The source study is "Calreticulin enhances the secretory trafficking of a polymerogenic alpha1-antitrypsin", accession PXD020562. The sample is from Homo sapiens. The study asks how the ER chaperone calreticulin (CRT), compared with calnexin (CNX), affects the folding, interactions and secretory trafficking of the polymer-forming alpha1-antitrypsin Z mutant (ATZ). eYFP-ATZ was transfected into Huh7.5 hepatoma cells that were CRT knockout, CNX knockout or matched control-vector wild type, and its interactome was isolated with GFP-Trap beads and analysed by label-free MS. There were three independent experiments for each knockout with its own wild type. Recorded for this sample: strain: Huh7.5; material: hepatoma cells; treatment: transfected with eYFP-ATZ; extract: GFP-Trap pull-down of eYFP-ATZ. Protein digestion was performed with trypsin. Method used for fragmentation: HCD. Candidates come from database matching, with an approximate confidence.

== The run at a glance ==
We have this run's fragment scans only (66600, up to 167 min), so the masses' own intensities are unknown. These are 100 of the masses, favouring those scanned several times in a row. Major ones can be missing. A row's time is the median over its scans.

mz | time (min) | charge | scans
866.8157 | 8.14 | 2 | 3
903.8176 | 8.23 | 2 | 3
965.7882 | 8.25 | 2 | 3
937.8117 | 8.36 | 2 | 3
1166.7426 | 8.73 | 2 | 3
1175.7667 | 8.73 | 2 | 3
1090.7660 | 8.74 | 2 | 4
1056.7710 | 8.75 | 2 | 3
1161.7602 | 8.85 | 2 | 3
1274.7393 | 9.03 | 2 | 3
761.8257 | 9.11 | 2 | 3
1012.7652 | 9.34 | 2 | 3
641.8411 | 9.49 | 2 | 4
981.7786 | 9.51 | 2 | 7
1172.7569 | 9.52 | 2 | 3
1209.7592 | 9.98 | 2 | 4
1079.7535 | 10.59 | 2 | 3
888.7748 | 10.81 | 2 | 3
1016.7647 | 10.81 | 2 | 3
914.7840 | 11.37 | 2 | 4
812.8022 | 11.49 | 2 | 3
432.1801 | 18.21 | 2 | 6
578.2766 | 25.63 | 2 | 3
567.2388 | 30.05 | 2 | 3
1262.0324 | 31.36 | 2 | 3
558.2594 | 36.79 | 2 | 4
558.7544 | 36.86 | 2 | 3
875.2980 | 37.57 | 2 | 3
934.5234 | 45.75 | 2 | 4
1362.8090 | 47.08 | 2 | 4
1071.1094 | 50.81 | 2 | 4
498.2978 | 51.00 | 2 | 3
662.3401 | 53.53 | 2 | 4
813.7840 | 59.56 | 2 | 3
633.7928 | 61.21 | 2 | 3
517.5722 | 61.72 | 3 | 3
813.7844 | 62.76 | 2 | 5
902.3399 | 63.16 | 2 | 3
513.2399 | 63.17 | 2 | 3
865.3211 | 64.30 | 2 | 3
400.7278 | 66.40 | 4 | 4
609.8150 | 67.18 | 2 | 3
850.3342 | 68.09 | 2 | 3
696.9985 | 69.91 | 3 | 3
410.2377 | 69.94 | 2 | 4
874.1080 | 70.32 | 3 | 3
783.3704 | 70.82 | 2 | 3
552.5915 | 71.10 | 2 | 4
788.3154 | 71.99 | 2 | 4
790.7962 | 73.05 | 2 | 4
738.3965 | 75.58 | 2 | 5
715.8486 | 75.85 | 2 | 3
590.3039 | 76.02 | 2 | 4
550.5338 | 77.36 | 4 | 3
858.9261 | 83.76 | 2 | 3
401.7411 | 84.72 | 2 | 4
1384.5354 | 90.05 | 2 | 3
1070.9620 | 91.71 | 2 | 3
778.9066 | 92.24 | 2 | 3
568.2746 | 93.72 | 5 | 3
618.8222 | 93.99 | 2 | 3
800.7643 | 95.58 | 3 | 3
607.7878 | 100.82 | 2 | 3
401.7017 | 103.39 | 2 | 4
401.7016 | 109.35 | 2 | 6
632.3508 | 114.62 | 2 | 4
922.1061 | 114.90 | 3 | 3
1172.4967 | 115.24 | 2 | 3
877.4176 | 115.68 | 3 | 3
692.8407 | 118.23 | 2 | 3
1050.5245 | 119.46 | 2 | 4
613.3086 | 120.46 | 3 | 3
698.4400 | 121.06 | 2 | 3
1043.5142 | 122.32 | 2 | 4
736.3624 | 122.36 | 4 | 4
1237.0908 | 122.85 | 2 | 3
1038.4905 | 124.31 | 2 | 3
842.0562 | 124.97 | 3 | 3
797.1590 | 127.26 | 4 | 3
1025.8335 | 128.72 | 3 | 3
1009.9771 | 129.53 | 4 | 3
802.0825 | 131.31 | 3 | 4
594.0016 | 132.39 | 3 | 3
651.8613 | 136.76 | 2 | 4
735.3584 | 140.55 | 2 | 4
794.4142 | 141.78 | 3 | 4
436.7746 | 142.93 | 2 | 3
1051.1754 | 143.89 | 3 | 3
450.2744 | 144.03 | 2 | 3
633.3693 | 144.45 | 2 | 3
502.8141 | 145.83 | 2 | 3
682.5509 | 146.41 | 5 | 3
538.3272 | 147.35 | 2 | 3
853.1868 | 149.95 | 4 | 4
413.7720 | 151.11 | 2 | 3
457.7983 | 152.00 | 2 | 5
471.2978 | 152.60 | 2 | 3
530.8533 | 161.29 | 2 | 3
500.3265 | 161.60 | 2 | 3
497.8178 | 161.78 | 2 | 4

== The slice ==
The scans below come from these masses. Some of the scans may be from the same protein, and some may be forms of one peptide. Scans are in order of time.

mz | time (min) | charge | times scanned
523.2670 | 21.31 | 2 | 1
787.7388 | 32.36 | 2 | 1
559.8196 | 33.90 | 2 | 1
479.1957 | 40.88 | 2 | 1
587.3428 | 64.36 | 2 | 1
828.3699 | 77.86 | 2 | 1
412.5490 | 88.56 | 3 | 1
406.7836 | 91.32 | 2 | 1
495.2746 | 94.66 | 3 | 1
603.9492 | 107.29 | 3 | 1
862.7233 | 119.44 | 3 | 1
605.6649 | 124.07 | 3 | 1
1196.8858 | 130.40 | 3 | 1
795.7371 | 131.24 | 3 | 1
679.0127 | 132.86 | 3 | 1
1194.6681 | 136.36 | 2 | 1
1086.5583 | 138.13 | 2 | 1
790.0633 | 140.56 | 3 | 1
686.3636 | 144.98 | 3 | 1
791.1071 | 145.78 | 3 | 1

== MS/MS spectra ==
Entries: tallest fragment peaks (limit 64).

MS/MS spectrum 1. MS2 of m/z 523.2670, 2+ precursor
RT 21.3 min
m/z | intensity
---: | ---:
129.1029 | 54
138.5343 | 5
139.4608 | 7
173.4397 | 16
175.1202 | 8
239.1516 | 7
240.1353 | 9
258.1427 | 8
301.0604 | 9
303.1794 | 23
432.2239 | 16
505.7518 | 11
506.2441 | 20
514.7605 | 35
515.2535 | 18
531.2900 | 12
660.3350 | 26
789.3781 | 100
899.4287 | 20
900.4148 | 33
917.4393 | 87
Top candidate: KQEEVEQR (prob. 0.99)
Protein: Protein preY, mitochondrial (PYURF, Q96I23)
Explained peaks: y1 = 175.1202 | b2-H2O = 239.1516 | b2-NH3 = 240.1353 | y2 = 303.1794 | y3 = 432.2239 | p-NH3++ = 514.7605 | b4 = 515.2535 | y4 = 531.2900 | y5 = 660.3350 | y6 = 789.3781 | y7-H2O = 899.4287 | y7-NH3 = 900.4148 | y7 = 917.4393

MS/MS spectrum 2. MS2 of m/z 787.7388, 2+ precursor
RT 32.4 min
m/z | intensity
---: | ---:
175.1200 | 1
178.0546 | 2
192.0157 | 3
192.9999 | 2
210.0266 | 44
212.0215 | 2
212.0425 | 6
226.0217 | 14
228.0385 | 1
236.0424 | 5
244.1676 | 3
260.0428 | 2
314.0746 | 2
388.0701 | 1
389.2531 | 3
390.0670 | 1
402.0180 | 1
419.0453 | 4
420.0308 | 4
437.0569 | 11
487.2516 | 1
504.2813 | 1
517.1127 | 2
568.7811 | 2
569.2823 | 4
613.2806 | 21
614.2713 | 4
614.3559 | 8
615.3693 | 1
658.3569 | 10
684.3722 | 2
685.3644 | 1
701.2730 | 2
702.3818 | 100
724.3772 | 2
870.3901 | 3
Top candidate: unidentified

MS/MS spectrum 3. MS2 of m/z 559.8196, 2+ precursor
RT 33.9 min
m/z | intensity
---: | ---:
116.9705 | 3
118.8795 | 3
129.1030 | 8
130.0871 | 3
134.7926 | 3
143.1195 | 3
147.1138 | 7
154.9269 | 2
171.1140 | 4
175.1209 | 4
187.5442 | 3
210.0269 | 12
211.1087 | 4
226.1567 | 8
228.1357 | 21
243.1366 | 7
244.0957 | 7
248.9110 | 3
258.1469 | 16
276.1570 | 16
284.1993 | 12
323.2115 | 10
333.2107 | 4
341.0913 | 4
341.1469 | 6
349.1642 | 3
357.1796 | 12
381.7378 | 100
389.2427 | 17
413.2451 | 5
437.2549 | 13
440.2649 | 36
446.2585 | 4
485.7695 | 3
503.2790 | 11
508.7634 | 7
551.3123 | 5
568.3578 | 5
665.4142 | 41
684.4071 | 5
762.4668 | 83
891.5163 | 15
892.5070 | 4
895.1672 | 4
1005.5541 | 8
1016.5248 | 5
Top candidate: INEPPKPAPR (prob. 0.99)
Protein: Disabled homolog 2 (DAB2, P98082)
Explained peaks: y1 = 175.1209 | b2-NH3 = 211.1087 | internal PK = 226.1567 | b2 = 228.1357 | internal NE = 244.0957 | internal PPK = 323.2115 | y6++ = 333.2107 | internal NEP = 341.1469 | b3 = 357.1796 | y7++ = 381.7378 | y8-H2O++ = 437.2549 | y4 = 440.2649 | y8++ = 446.2585 | y9++ = 503.2790 | p-NH3++ = 551.3123 | y5 = 568.3578 | y6 = 665.4142 | y7 = 762.4668 | y8 = 891.5163 | y9 = 1005.5541

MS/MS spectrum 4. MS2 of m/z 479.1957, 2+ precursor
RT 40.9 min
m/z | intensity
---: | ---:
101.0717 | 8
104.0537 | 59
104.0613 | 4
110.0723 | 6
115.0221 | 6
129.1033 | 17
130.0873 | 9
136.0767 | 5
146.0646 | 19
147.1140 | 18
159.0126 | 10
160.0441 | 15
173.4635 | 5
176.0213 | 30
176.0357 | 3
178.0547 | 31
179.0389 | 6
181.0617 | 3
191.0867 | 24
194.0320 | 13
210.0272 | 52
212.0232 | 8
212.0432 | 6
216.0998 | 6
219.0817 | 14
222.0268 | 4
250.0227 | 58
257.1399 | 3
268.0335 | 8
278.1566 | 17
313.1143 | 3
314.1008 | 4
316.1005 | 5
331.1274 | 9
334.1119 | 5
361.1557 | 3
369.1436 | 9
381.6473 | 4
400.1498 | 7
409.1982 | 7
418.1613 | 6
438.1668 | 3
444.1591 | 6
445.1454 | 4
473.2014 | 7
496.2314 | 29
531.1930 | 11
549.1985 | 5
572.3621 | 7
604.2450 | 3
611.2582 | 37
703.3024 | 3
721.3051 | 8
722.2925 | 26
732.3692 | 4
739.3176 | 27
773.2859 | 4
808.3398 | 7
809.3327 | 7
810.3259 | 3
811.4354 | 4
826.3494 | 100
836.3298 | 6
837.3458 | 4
Top candidate: MSQDSMMK (prob. 0.99)
Protein: Disabled homolog 2 (DAB2, P98082)
Explained peaks: imm Q = 101.0717 | imm M = 104.0537 | y1-H2O = 129.1033 | y1-NH3 = 130.0873 | y1 = 147.1140 | a2 = 191.0867 | internal SQ = 216.0998 | b2 = 219.0817 | y2 = 278.1566 | internal SQD-H2O = 313.1143 | internal DSM-H2O = 316.1005 | internal SQD = 331.1274 | internal DSM = 334.1119 | y6-H2O++ = 361.1557 | y3 = 409.1982 | internal SQDS = 418.1613 | b4-H2O = 444.1591 | b4-NH3 = 445.1454 | y4 = 496.2314 | b5-H2O = 531.1930 | b5 = 549.1985 | y5 = 611.2582 | y6-H2O = 721.3051 | y6-NH3 = 722.2925 | y6 = 739.3176 | y7-H2O = 808.3398 | y7 = 826.3494

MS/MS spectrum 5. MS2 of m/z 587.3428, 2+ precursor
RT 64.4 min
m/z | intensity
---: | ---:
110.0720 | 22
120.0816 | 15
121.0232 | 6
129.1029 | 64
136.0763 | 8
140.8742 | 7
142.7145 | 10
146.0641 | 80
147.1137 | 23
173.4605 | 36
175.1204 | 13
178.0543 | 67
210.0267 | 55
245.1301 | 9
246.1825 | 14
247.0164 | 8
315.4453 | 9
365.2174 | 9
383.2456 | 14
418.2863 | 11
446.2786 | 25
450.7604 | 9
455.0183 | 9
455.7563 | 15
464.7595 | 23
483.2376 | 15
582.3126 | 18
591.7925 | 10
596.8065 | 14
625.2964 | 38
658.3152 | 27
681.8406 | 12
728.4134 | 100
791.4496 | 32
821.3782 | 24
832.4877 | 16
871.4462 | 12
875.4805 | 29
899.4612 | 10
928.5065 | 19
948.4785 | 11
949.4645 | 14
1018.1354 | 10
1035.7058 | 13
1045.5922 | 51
Top candidate: KGLFPFTHVK (prob. 0.99)
Protein: Crk-like protein (CRKL, P46109)
Explained peaks: imm H = 110.0720 | imm F = 120.0816 | y1-H2O = 129.1029 | y1 = 147.1137 | y2 = 246.1825 | y3 = 383.2456 | a4 = 418.2863 | b4 = 446.2786 | b8-H2O++ = 455.7563 | b8++ = 464.7595 | internal PFTH = 483.2376 | y6 = 728.4134 | b7 = 791.4496 | y7 = 875.4805 | b8 = 928.5065 | y9 = 1045.5922

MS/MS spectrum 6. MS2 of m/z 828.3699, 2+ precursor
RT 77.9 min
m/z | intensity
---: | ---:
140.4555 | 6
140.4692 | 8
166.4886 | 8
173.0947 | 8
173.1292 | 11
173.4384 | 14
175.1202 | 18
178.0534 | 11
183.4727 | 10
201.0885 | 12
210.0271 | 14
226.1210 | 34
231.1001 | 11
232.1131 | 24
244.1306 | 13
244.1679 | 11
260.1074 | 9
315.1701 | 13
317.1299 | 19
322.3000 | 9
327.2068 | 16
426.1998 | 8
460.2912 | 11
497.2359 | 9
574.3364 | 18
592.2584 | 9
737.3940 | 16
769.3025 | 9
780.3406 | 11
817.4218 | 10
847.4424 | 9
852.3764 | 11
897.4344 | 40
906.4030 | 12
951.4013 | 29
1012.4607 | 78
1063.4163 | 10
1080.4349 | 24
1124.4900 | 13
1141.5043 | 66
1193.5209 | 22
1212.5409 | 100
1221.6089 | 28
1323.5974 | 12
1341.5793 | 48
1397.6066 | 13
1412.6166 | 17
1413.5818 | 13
Top candidate: GSVAEAEDC(+57.02)YNTALR (prob. 0.99)
Protein: UDP-N-acetylglucosamine--peptide N-acetylglucosaminyltransferase 110 kDa subunit (OGT, O15294)
Explained peaks: internal TA = 173.0947 | y1 = 175.1202 | internal AE = 201.0885 | b3-H2O = 226.1210 | b3 = 244.1306 | b4 = 315.1701 | b5-H2O = 426.1998 | y4 = 460.2912 | b6-H2O = 497.2359 | y5 = 574.3364 | y6 = 737.3940 | y7 = 897.4344 | y8 = 1012.4607 | y9-NH3 = 1124.4900 | y9 = 1141.5043 | y10 = 1212.5409 | y11 = 1341.5793 | y12 = 1412.6166

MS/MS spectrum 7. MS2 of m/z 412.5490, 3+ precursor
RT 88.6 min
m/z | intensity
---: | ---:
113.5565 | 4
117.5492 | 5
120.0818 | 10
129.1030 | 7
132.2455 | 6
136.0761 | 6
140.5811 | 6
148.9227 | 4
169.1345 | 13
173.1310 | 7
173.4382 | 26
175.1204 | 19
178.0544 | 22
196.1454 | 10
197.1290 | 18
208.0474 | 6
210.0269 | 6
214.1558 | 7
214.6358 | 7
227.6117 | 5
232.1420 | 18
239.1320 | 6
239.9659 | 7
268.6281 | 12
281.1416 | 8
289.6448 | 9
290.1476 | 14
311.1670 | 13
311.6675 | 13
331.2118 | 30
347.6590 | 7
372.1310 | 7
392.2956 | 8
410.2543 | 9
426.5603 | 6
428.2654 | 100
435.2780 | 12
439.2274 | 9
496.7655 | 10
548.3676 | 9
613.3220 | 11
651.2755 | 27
Top candidate: KKDC(+57.02)FERPR (prob. 0.40) / other (prob. 0.60)
Protein: Pre-mRNA-splicing factor SLU7 (SLU7, O95391), if the peptide is right
Explained peaks: imm F = 120.0818 | b2++ = 129.1030 | y1 = 175.1204 | y3++ = 214.6358 | y3 = 428.2654

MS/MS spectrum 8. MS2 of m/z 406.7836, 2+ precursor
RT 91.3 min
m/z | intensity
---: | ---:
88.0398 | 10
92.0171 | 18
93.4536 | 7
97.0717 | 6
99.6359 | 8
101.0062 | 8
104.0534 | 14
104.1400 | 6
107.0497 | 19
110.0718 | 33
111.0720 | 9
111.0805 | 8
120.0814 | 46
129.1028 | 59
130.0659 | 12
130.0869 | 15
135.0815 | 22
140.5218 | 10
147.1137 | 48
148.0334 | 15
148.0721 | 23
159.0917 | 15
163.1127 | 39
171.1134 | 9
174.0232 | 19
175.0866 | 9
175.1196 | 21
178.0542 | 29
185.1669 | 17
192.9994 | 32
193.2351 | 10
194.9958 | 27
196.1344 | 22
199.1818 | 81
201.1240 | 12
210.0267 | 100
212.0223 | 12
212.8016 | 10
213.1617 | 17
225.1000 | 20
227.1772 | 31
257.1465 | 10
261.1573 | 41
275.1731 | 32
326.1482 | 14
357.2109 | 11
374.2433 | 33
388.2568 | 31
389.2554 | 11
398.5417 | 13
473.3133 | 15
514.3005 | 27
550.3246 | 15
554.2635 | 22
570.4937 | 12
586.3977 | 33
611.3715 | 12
Top candidate: LLLVLNK (prob. 0.95)
Protein: 5-taurinomethyluridine-[tRNA] synthase subunit GTPB3, mitochondrial (GTPBP3, Q969Y2) (or a close relative)
Explained peaks: y1-H2O = 129.1028 | y1-NH3 = 130.0869 | y1 = 147.1137 | a2 = 199.1818 | b2 = 227.1772 | y2 = 261.1573 | y3 = 374.2433 | y4 = 473.3133 | y5 = 586.3977

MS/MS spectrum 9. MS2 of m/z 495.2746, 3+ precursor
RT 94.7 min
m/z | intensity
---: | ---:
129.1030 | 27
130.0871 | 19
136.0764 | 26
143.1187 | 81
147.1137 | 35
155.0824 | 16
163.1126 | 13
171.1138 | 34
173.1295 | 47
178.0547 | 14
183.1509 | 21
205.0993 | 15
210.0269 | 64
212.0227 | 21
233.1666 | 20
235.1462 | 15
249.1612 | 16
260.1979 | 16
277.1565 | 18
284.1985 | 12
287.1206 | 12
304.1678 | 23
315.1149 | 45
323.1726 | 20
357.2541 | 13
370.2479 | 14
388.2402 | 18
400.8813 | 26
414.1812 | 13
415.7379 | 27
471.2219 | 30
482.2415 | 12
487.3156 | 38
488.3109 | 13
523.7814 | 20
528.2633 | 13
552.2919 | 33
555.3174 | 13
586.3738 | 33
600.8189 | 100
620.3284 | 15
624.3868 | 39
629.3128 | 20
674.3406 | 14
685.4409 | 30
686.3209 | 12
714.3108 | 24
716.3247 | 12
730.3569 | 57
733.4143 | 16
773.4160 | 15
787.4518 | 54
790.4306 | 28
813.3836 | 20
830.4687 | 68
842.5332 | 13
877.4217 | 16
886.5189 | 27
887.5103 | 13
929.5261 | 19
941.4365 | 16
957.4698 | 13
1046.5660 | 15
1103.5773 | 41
Top candidate: GLLPGC(+57.02)VYHVQLK (prob. 0.99)
Protein: BOS complex subunit NOMO1 (NOMO1, Q15155) (or a close relative)
Explained peaks: y1-H2O = 129.1030 | y1-NH3 = 130.0871 | imm Y = 136.0764 | a2 = 143.1187 | y1 = 147.1137 | b2 = 171.1138 | y2 = 260.1979 | b3 = 284.1985 | internal PGC(+57.02) = 315.1149 | y3-H2O = 370.2479 | y10+++ = 400.8813 | internal PGC(+57.02)V = 414.1812 | y8++ = 523.7814 | internal YHVQ = 528.2633 | y9++ = 552.2919 | y10++ = 600.8189 | y5 = 624.3868 | internal PGC(+57.02)VYH = 714.3108 | y6 = 787.4518 | y7 = 886.5189 | y8 = 1046.5660 | y9 = 1103.5773

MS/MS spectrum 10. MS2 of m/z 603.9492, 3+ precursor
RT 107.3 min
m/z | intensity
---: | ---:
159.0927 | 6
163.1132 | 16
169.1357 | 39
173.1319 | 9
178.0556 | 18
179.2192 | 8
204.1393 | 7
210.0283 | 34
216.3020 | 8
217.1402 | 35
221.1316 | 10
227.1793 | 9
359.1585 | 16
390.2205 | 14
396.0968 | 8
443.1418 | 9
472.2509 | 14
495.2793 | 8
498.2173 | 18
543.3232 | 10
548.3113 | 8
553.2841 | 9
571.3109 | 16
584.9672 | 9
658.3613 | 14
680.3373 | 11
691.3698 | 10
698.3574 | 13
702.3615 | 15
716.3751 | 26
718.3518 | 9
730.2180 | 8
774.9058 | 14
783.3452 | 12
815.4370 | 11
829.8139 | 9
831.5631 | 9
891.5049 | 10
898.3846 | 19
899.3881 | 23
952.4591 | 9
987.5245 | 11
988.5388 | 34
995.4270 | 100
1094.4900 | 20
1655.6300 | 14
Top candidate: LMDDKLVPDDDYWGK (prob. 0.90)
Protein: Supervillin (SVIL, O95425)
Explained peaks: imm W = 159.0927 | y2 = 204.1393 | a2 = 217.1402 | y3 = 390.2205 | internal DDKL = 472.2509 | y8++ = 498.2173 | y4 = 553.2841 | b6-H2O = 698.3574 | b6 = 716.3751 | y6 = 783.3452 | b7 = 815.4370 | y7 = 898.3846 | y8 = 995.4270 | y9 = 1094.4900

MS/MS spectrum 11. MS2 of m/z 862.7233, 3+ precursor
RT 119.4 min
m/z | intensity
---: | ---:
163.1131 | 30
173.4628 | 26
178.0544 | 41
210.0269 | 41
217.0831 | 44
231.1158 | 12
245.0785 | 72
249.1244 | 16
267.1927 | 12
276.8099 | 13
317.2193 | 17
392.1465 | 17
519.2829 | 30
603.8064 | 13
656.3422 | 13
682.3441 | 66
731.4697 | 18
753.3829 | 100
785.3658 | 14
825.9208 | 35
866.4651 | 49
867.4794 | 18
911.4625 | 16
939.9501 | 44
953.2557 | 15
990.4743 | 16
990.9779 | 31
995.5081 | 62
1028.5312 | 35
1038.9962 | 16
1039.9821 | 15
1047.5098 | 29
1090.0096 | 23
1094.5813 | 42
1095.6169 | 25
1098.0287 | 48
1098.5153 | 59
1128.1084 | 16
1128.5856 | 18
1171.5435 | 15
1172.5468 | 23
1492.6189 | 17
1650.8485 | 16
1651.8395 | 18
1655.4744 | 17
Top candidate: unidentified

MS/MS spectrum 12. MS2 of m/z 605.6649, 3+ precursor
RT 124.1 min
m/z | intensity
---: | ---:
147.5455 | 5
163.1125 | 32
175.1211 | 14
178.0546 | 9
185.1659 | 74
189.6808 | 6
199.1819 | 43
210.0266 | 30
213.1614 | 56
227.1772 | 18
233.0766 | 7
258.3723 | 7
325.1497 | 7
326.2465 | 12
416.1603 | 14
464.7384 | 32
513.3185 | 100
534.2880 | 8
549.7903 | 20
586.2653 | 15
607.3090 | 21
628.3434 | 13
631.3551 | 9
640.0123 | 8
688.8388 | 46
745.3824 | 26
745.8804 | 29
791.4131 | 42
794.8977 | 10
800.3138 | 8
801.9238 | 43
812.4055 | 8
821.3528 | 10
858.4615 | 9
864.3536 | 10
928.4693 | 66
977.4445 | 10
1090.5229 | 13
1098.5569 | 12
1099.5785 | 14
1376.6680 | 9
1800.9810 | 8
Top candidate: VLLIYDGIHYDPLQR (prob. 0.99)
Protein: Ubiquitin thioesterase OTU1 (YOD1, Q5VVQ6)
Explained peaks: y1 = 175.1211 | a2 = 185.1659 | internal LL-CO = 199.1819 | b2 = 213.1614 | internal LL = 227.1772 | b3 = 326.2465 | internal HYD = 416.1603 | y7++ = 464.7384 | y4 = 513.3185 | y9++ = 549.7903 | y10++ = 607.3090 | y5 = 628.3434 | y11++ = 688.8388 | y12++ = 745.3824 | y12++ isotope = 745.8804 | y6 = 791.4131 | y13++ = 801.9238 | y14++ = 858.4615 | y7 = 928.4693 | y11 = 1376.6680

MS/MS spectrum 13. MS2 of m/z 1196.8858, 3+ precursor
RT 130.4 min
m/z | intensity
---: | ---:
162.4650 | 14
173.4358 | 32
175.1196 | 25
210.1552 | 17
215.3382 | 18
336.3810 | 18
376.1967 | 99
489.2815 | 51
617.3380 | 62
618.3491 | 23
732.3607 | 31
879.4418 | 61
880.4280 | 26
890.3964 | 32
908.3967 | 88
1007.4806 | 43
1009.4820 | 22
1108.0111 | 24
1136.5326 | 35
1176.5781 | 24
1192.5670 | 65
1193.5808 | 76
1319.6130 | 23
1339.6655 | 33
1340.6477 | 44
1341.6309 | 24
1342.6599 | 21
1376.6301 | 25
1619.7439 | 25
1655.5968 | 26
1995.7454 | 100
Top candidate: KENSSSSSTPLSNGPLNGDVDYFGQQFDQISNR (prob. 0.90)
Protein: Disabled homolog 2 (DAB2, P98082)
Explained peaks: y1 = 175.1196 | y3 = 376.1967 | y4 = 489.2815 | y5 = 617.3380 | y6 = 732.3607 | y7 = 879.4418 | b9-H2O = 890.3964 | b9 = 908.3967 | y8 = 1007.4806 | y10 = 1192.5670 | y10 isotope = 1193.5808 | b13 = 1319.6130 | y11 = 1339.6655 | b14 = 1376.6301

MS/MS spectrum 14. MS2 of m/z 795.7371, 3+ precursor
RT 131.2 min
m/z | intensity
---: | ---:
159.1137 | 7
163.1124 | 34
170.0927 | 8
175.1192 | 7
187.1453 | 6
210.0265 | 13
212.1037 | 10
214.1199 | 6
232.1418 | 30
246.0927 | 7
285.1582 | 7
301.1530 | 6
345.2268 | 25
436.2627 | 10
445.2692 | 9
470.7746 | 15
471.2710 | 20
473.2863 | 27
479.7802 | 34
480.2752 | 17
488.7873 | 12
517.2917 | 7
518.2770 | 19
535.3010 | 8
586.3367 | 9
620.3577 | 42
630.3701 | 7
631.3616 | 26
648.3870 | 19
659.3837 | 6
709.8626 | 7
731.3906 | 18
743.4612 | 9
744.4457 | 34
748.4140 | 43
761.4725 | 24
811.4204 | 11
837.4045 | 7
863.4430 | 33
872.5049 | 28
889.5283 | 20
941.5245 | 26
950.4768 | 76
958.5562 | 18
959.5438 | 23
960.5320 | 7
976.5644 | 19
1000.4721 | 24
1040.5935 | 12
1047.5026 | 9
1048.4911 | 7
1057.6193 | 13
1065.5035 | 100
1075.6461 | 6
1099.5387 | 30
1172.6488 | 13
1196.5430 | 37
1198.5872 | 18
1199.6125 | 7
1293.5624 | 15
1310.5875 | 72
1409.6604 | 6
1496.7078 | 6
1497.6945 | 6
Top candidate: QGVLHLLQSVNMDSDQFQLGR (prob. 0.99)
Protein: Unconventional myosin-Ie (MYO1E, Q12965)
Explained peaks: y1 = 175.1192 | internal VN = 214.1199 | y2 = 232.1418 | internal NM = 246.0927 | b3 = 285.1582 | internal SVN = 301.1530 | y3 = 345.2268 | b8-H2O++ = 436.2627 | b8++ = 445.2692 | y4 = 473.2863 | b9-H2O++ = 479.7802 | b9-NH3++ = 480.2752 | b9++ = 488.7873 | b5-H2O = 517.2917 | b5-NH3 = 518.2770 | b5 = 535.3010 | b11-H2O++ = 586.3367 | y5 = 620.3577 | b6-H2O = 630.3701 | b6-NH3 = 631.3616 | b6 = 648.3870 | b13-NH3++ = 709.8626 | y6-NH3 = 731.3906 | b7-H2O = 743.4612 | b7-NH3 = 744.4457 | y6 = 748.4140 | b7 = 761.4725 | y7 = 863.4430 | b8-NH3 = 872.5049 | b8 = 889.5283 | y8 = 950.4768 | b9-H2O = 958.5562 | b9-NH3 = 959.5438 | b9 = 976.5644 | y9-H2O = 1047.5026 | b10-H2O = 1057.6193 | y9 = 1065.5035 | b11-NH3 = 1172.6488 | y10 = 1196.5430 | y11-NH3 = 1293.5624 | y11 = 1310.5875 | y12 = 1409.6604

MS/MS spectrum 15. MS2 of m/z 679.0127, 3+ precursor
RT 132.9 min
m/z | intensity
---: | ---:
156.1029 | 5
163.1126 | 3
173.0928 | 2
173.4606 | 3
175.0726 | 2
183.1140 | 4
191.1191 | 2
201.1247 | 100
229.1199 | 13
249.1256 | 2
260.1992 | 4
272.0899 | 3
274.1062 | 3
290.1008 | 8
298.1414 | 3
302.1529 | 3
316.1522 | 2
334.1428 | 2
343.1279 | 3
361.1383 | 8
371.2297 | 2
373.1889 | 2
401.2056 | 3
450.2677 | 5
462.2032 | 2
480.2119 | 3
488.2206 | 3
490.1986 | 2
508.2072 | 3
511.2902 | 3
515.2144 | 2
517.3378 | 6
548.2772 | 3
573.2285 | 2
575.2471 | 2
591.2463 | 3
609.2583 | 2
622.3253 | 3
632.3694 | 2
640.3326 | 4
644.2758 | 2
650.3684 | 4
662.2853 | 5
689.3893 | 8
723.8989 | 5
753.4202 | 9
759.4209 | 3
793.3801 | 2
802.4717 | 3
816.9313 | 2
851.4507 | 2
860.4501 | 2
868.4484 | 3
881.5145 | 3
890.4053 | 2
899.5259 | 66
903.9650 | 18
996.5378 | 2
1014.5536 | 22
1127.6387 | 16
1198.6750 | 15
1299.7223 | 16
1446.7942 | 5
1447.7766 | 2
Top candidate: DISSDAFTALDPLGDKEIK (prob. 0.99)
Protein: Disabled homolog 2 (DAB2, P98082)
Explained peaks: internal TA = 173.0928 | internal SS = 175.0726 | a2 = 201.1247 | b2 = 229.1199 | internal FT = 249.1256 | y2 = 260.1992 | internal SSD-H2O = 272.0899 | internal SDA = 274.1062 | internal SSD = 290.1008 | b3-H2O = 298.1414 | b3 = 316.1522 | internal DAF = 334.1428 | internal SSDA = 361.1383 | y3-H2O = 371.2297 | internal TALD = 401.2056 | y8++ = 450.2677 | internal PLGDK = 511.2902 | y4 = 517.3378 | y5 = 632.3694 | internal PLGDKE = 640.3326 | y12++ = 650.3684 | y6 = 689.3893 | y13++ = 723.8989 | y14++ = 759.4209 | y7 = 802.4717 | y15++ = 816.9313 | y16-H2O++ = 851.4507 | y16++ = 860.4501 | y8-H2O = 881.5145 | y8 = 899.5259 | y17++ = 903.9650 | y9-H2O = 996.5378 | y9 = 1014.5536 | y10 = 1127.6387 | y11 = 1198.6750 | y12 = 1299.7223 | y13 = 1446.7942

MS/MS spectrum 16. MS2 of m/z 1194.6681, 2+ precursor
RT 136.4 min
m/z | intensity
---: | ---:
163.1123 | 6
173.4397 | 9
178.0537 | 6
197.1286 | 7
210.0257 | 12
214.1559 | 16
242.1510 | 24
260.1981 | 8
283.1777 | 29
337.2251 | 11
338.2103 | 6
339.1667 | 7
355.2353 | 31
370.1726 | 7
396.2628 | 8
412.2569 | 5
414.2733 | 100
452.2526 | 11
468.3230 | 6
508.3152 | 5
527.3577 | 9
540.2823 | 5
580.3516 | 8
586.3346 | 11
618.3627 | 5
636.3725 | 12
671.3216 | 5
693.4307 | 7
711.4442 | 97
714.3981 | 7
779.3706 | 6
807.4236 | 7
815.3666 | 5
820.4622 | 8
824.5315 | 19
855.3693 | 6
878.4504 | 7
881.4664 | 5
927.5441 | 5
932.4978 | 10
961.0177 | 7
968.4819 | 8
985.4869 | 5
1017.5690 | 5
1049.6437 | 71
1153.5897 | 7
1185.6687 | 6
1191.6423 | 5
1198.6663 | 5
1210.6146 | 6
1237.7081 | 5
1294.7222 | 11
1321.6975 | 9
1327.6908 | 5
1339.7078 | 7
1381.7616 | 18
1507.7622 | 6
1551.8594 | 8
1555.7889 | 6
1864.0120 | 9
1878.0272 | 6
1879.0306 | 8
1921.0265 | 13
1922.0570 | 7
Top candidate: QILLGPNTGLSGGMPGALPSLPGKI (prob. 0.99)
Protein: Mitochondrial import receptor subunit TOM22 homolog (TOMM22, Q9NS69)
Explained peaks: a2 = 214.1559 | b2 = 242.1510 | y2 = 260.1981 | internal PGK = 283.1777 | b3-H2O = 337.2251 | b3-NH3 = 338.2103 | b3 = 355.2353 | internal GPNT = 370.1726 | y4-H2O = 396.2628 | y4 = 414.2733 | internal PSLPG = 452.2526 | b4 = 468.3230 | b5-NH3 = 508.3152 | y5 = 527.3577 | internal PSLPGK = 580.3516 | y7-H2O = 693.4307 | y7 = 711.4442 | b8-NH3 = 820.4622 | y8 = 824.5315 | y20++ = 932.4978 | y21++ = 961.0177 | y22++ = 1017.5690 | y11 = 1049.6437 | p-H2O++ = 1185.6687 | b13-NH3 = 1191.6423 | y13 = 1237.7081 | y14 = 1294.7222 | b14-H2O = 1321.6975 | b14 = 1339.7078 | y15 = 1381.7616 | y17 = 1551.8594 | y20 = 1864.0120 | y21 = 1921.0265

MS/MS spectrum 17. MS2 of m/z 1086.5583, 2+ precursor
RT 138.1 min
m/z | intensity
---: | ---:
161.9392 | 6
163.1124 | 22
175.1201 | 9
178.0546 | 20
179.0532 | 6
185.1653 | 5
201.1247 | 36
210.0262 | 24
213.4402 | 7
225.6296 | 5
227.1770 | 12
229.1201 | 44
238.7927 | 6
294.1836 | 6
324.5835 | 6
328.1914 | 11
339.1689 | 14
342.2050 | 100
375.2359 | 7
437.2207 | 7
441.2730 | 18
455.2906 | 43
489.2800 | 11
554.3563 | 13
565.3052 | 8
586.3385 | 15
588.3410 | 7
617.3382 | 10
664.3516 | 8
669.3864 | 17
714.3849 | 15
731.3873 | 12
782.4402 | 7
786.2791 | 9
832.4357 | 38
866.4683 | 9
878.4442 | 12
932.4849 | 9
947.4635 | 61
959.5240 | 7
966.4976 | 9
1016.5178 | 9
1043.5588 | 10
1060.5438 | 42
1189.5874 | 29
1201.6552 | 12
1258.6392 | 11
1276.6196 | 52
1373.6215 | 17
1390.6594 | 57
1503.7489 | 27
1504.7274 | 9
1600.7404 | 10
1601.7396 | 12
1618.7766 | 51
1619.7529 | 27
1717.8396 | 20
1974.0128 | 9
Top candidate: DILLVDLNSEIDTNQNSLR (prob. 0.99)
Protein: Disabled homolog 2 (DAB2, P98082)
Explained peaks: y1 = 175.1201 | a2 = 201.1247 | internal IL = 227.1770 | b2 = 229.1201 | internal LVD = 328.1914 | b3 = 342.2050 | y3 = 375.2359 | internal LLVD = 441.2730 | b4 = 455.2906 | y4 = 489.2800 | b5 = 554.3563 | y5 = 617.3382 | b6 = 669.3864 | y6 = 731.3873 | y7 = 832.4357 | y8 = 947.4635 | y9 = 1060.5438 | y10 = 1189.5874 | y11 = 1276.6196 | y12-NH3 = 1373.6215 | y12 = 1390.6594 | y13 = 1503.7489 | y14-NH3 = 1601.7396 | y14 = 1618.7766 | y15 = 1717.8396

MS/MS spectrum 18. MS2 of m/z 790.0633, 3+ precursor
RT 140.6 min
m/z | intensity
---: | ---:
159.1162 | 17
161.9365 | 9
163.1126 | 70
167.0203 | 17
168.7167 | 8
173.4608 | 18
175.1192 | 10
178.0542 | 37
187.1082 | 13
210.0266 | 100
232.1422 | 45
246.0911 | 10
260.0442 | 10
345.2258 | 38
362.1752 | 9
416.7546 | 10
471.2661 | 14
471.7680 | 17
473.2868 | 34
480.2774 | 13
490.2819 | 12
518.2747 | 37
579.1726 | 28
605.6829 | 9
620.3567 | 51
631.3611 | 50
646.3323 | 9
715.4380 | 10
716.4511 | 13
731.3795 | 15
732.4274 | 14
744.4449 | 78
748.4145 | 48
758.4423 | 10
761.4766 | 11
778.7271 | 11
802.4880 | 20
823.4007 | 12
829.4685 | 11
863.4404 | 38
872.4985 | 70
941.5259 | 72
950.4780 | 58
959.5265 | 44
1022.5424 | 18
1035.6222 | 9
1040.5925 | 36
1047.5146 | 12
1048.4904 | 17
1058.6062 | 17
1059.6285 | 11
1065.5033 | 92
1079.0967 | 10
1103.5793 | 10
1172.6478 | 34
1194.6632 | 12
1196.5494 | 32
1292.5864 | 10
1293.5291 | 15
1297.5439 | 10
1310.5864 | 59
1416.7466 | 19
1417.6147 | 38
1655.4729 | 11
Relative to scan 14, the neutral mass is about 17.02 Da lighter. Recurring here: that scan's y4, y5, y6, y7, y8, y9, y10 and y11. Moved by the same mass: that scan's b5 to 518.2747, b6 to 631.3611, b7 to 744.4449, b8 to 872.4985, b9 to 959.5265.
Top candidate: (-17.03)-QGVLHLLQSVNMDSDQFQLGR (prob. 0.99)
Protein: Unconventional myosin-Ie (MYO1E, Q12965)
Explained peaks: y1 = 175.1192 | internal SV = 187.1082 | y2 = 232.1422 | internal NM = 246.0911 | y3 = 345.2258 | b9-H2O++ = 471.2661 | y4 = 473.2868 | b9++ = 480.2774 | a5 = 490.2819 | b5 = 518.2747 | y5 = 620.3567 | b6 = 631.3611 | a7 = 716.4511 | b7 = 744.4449 | y6 = 748.4145 | y7 = 863.4404 | b8 = 872.4985 | b9-H2O = 941.5259 | y8 = 950.4780 | b9 = 959.5265 | b10-H2O = 1040.5925 | b10 = 1058.6062 | y9 = 1065.5033 | b11 = 1172.6478 | y10 = 1196.5494 | y11-H2O = 1292.5864 | y11 = 1310.5864

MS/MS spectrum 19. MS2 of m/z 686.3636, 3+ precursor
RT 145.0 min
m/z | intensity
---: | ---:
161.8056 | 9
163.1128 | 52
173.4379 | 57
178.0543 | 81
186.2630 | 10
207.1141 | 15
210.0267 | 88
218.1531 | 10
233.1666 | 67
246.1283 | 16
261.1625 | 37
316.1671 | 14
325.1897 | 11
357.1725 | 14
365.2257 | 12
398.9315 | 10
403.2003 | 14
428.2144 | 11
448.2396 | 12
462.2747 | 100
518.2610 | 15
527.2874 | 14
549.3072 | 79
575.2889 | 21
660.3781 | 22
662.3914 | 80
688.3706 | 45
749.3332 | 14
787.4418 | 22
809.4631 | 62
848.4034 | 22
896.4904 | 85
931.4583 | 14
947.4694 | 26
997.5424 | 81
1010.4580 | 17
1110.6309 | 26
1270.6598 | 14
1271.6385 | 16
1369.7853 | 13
Top candidate: LFADAGLVC(+57.02)ITSFISPFAK (prob. 0.99)
Protein: Bifunctional 3'-phosphoadenosine 5'-phosphosulfate synthase 2 (PAPSS2, O95340)
Explained peaks: y2 = 218.1531 | a2 = 233.1666 | b2 = 261.1625 | internal PFA = 316.1671 | y3 = 365.2257 | internal SPFA = 403.2003 | y4 = 462.2747 | b5 = 518.2610 | y5 = 549.3072 | b6 = 575.2889 | a7 = 660.3781 | y6 = 662.3914 | b7 = 688.3706 | b8 = 787.4418 | y7 = 809.4631 | y8 = 896.4904 | b9 = 947.4694 | y9 = 997.5424 | y10 = 1110.6309 | y11 = 1270.6598

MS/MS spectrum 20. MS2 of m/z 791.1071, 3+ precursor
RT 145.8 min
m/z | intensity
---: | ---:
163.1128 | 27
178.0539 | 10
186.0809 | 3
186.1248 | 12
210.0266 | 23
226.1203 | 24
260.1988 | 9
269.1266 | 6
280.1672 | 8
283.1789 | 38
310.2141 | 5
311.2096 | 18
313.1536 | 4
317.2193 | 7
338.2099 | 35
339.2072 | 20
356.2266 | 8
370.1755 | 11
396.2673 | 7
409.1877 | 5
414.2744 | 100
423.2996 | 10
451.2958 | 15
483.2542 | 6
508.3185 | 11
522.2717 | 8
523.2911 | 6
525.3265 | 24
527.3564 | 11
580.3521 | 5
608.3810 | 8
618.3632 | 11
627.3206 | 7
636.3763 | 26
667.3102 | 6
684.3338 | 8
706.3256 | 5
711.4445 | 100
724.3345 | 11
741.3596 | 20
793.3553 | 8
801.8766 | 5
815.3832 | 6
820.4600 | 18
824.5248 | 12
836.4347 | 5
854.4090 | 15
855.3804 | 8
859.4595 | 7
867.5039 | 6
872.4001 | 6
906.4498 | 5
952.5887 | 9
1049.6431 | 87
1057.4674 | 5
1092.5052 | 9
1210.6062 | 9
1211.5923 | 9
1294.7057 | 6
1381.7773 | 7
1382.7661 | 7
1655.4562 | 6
Compared with scan 16, this peptide measures about 17.02 Da lighter. Shared peaks include that scan's y2, y4, y5, y7, y8, y11 and y15. Moved by the same mass: that scan's b3 to 338.2099, b4 to 451.2958.
Top candidate: (-17.03)-QILLGPNTGLSGGMPGALPSLPGKI (prob. 0.99)
Protein: Mitochondrial import receptor subunit TOM22 homolog (TOMM22, Q9NS69)
Explained peaks: internal GK = 186.1248 | internal PGA = 226.1203 | y2 = 260.1988 | internal GPN = 269.1266 | internal PGK = 283.1789 | a3 = 310.2141 | internal PNT = 313.1536 | y3 = 317.2193 | b3 = 338.2099 | internal PGAL = 339.2072 | y7++ = 356.2266 | internal GPNT = 370.1755 | y4 = 414.2744 | a4 = 423.2996 | b4 = 451.2958 | b5 = 508.3185 | internal PGALPS = 523.2911 | y11++ = 525.3265 | y5 = 527.3564 | internal PSLPGK = 580.3521 | y7 = 711.4445 | b8 = 820.4600 | y8 = 824.5248 | y10 = 952.5887 | y11 = 1049.6431 | y15 = 1381.7773

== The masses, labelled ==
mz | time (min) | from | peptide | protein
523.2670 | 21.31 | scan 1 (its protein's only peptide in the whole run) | KQEEVEQR | PYURF (rests on one peptide)
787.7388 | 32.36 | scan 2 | no label | -
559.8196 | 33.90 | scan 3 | INEPPKPAPR | DAB2
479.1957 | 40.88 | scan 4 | MSQDSMMK | DAB2
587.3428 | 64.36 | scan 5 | KGLFPFTHVK | CRKL
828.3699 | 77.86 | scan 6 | GSVAEAEDC(+57.02)YNTALR | OGT
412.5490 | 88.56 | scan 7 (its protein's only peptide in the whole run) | KKDC(+57.02)FERPR (only a guess) | SLU7, if the peptide is right (rests on one peptide)
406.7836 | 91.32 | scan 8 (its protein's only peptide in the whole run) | LLLVLNK | GTPBP3 (or a close relative) (rests on one peptide)
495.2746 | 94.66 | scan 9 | GLLPGC(+57.02)VYHVQLK | NOMO1 (or a close relative)
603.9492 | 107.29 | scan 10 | LMDDKLVPDDDYWGK | SVIL
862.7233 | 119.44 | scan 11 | no label | -
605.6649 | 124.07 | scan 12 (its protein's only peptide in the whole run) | VLLIYDGIHYDPLQR | YOD1 (rests on one peptide)
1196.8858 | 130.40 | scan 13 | KENSSSSSTPLSNGPLNGDVDYFGQQFDQISNR | DAB2
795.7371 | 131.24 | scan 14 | QGVLHLLQSVNMDSDQFQLGR | MYO1E
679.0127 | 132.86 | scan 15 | DISSDAFTALDPLGDKEIK | DAB2
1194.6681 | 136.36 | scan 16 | QILLGPNTGLSGGMPGALPSLPGKI | TOMM22
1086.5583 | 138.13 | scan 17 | DILLVDLNSEIDTNQNSLR | DAB2
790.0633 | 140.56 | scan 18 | (-17.03)-QGVLHLLQSVNMDSDQFQLGR | MYO1E
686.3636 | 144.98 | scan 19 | LFADAGLVC(+57.02)ITSFISPFAK | PAPSS2
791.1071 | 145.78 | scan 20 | (-17.03)-QILLGPNTGLSGGMPGALPSLPGKI | TOMM22

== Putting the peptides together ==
- Scans 3, 4, 13, 15 and 17: 5 peptides of Disabled homolog 2 (DAB2, P98082). These scans cover residues 68-75, 233-251, 321-353, 631-649 and 711-720 of its 770 residues.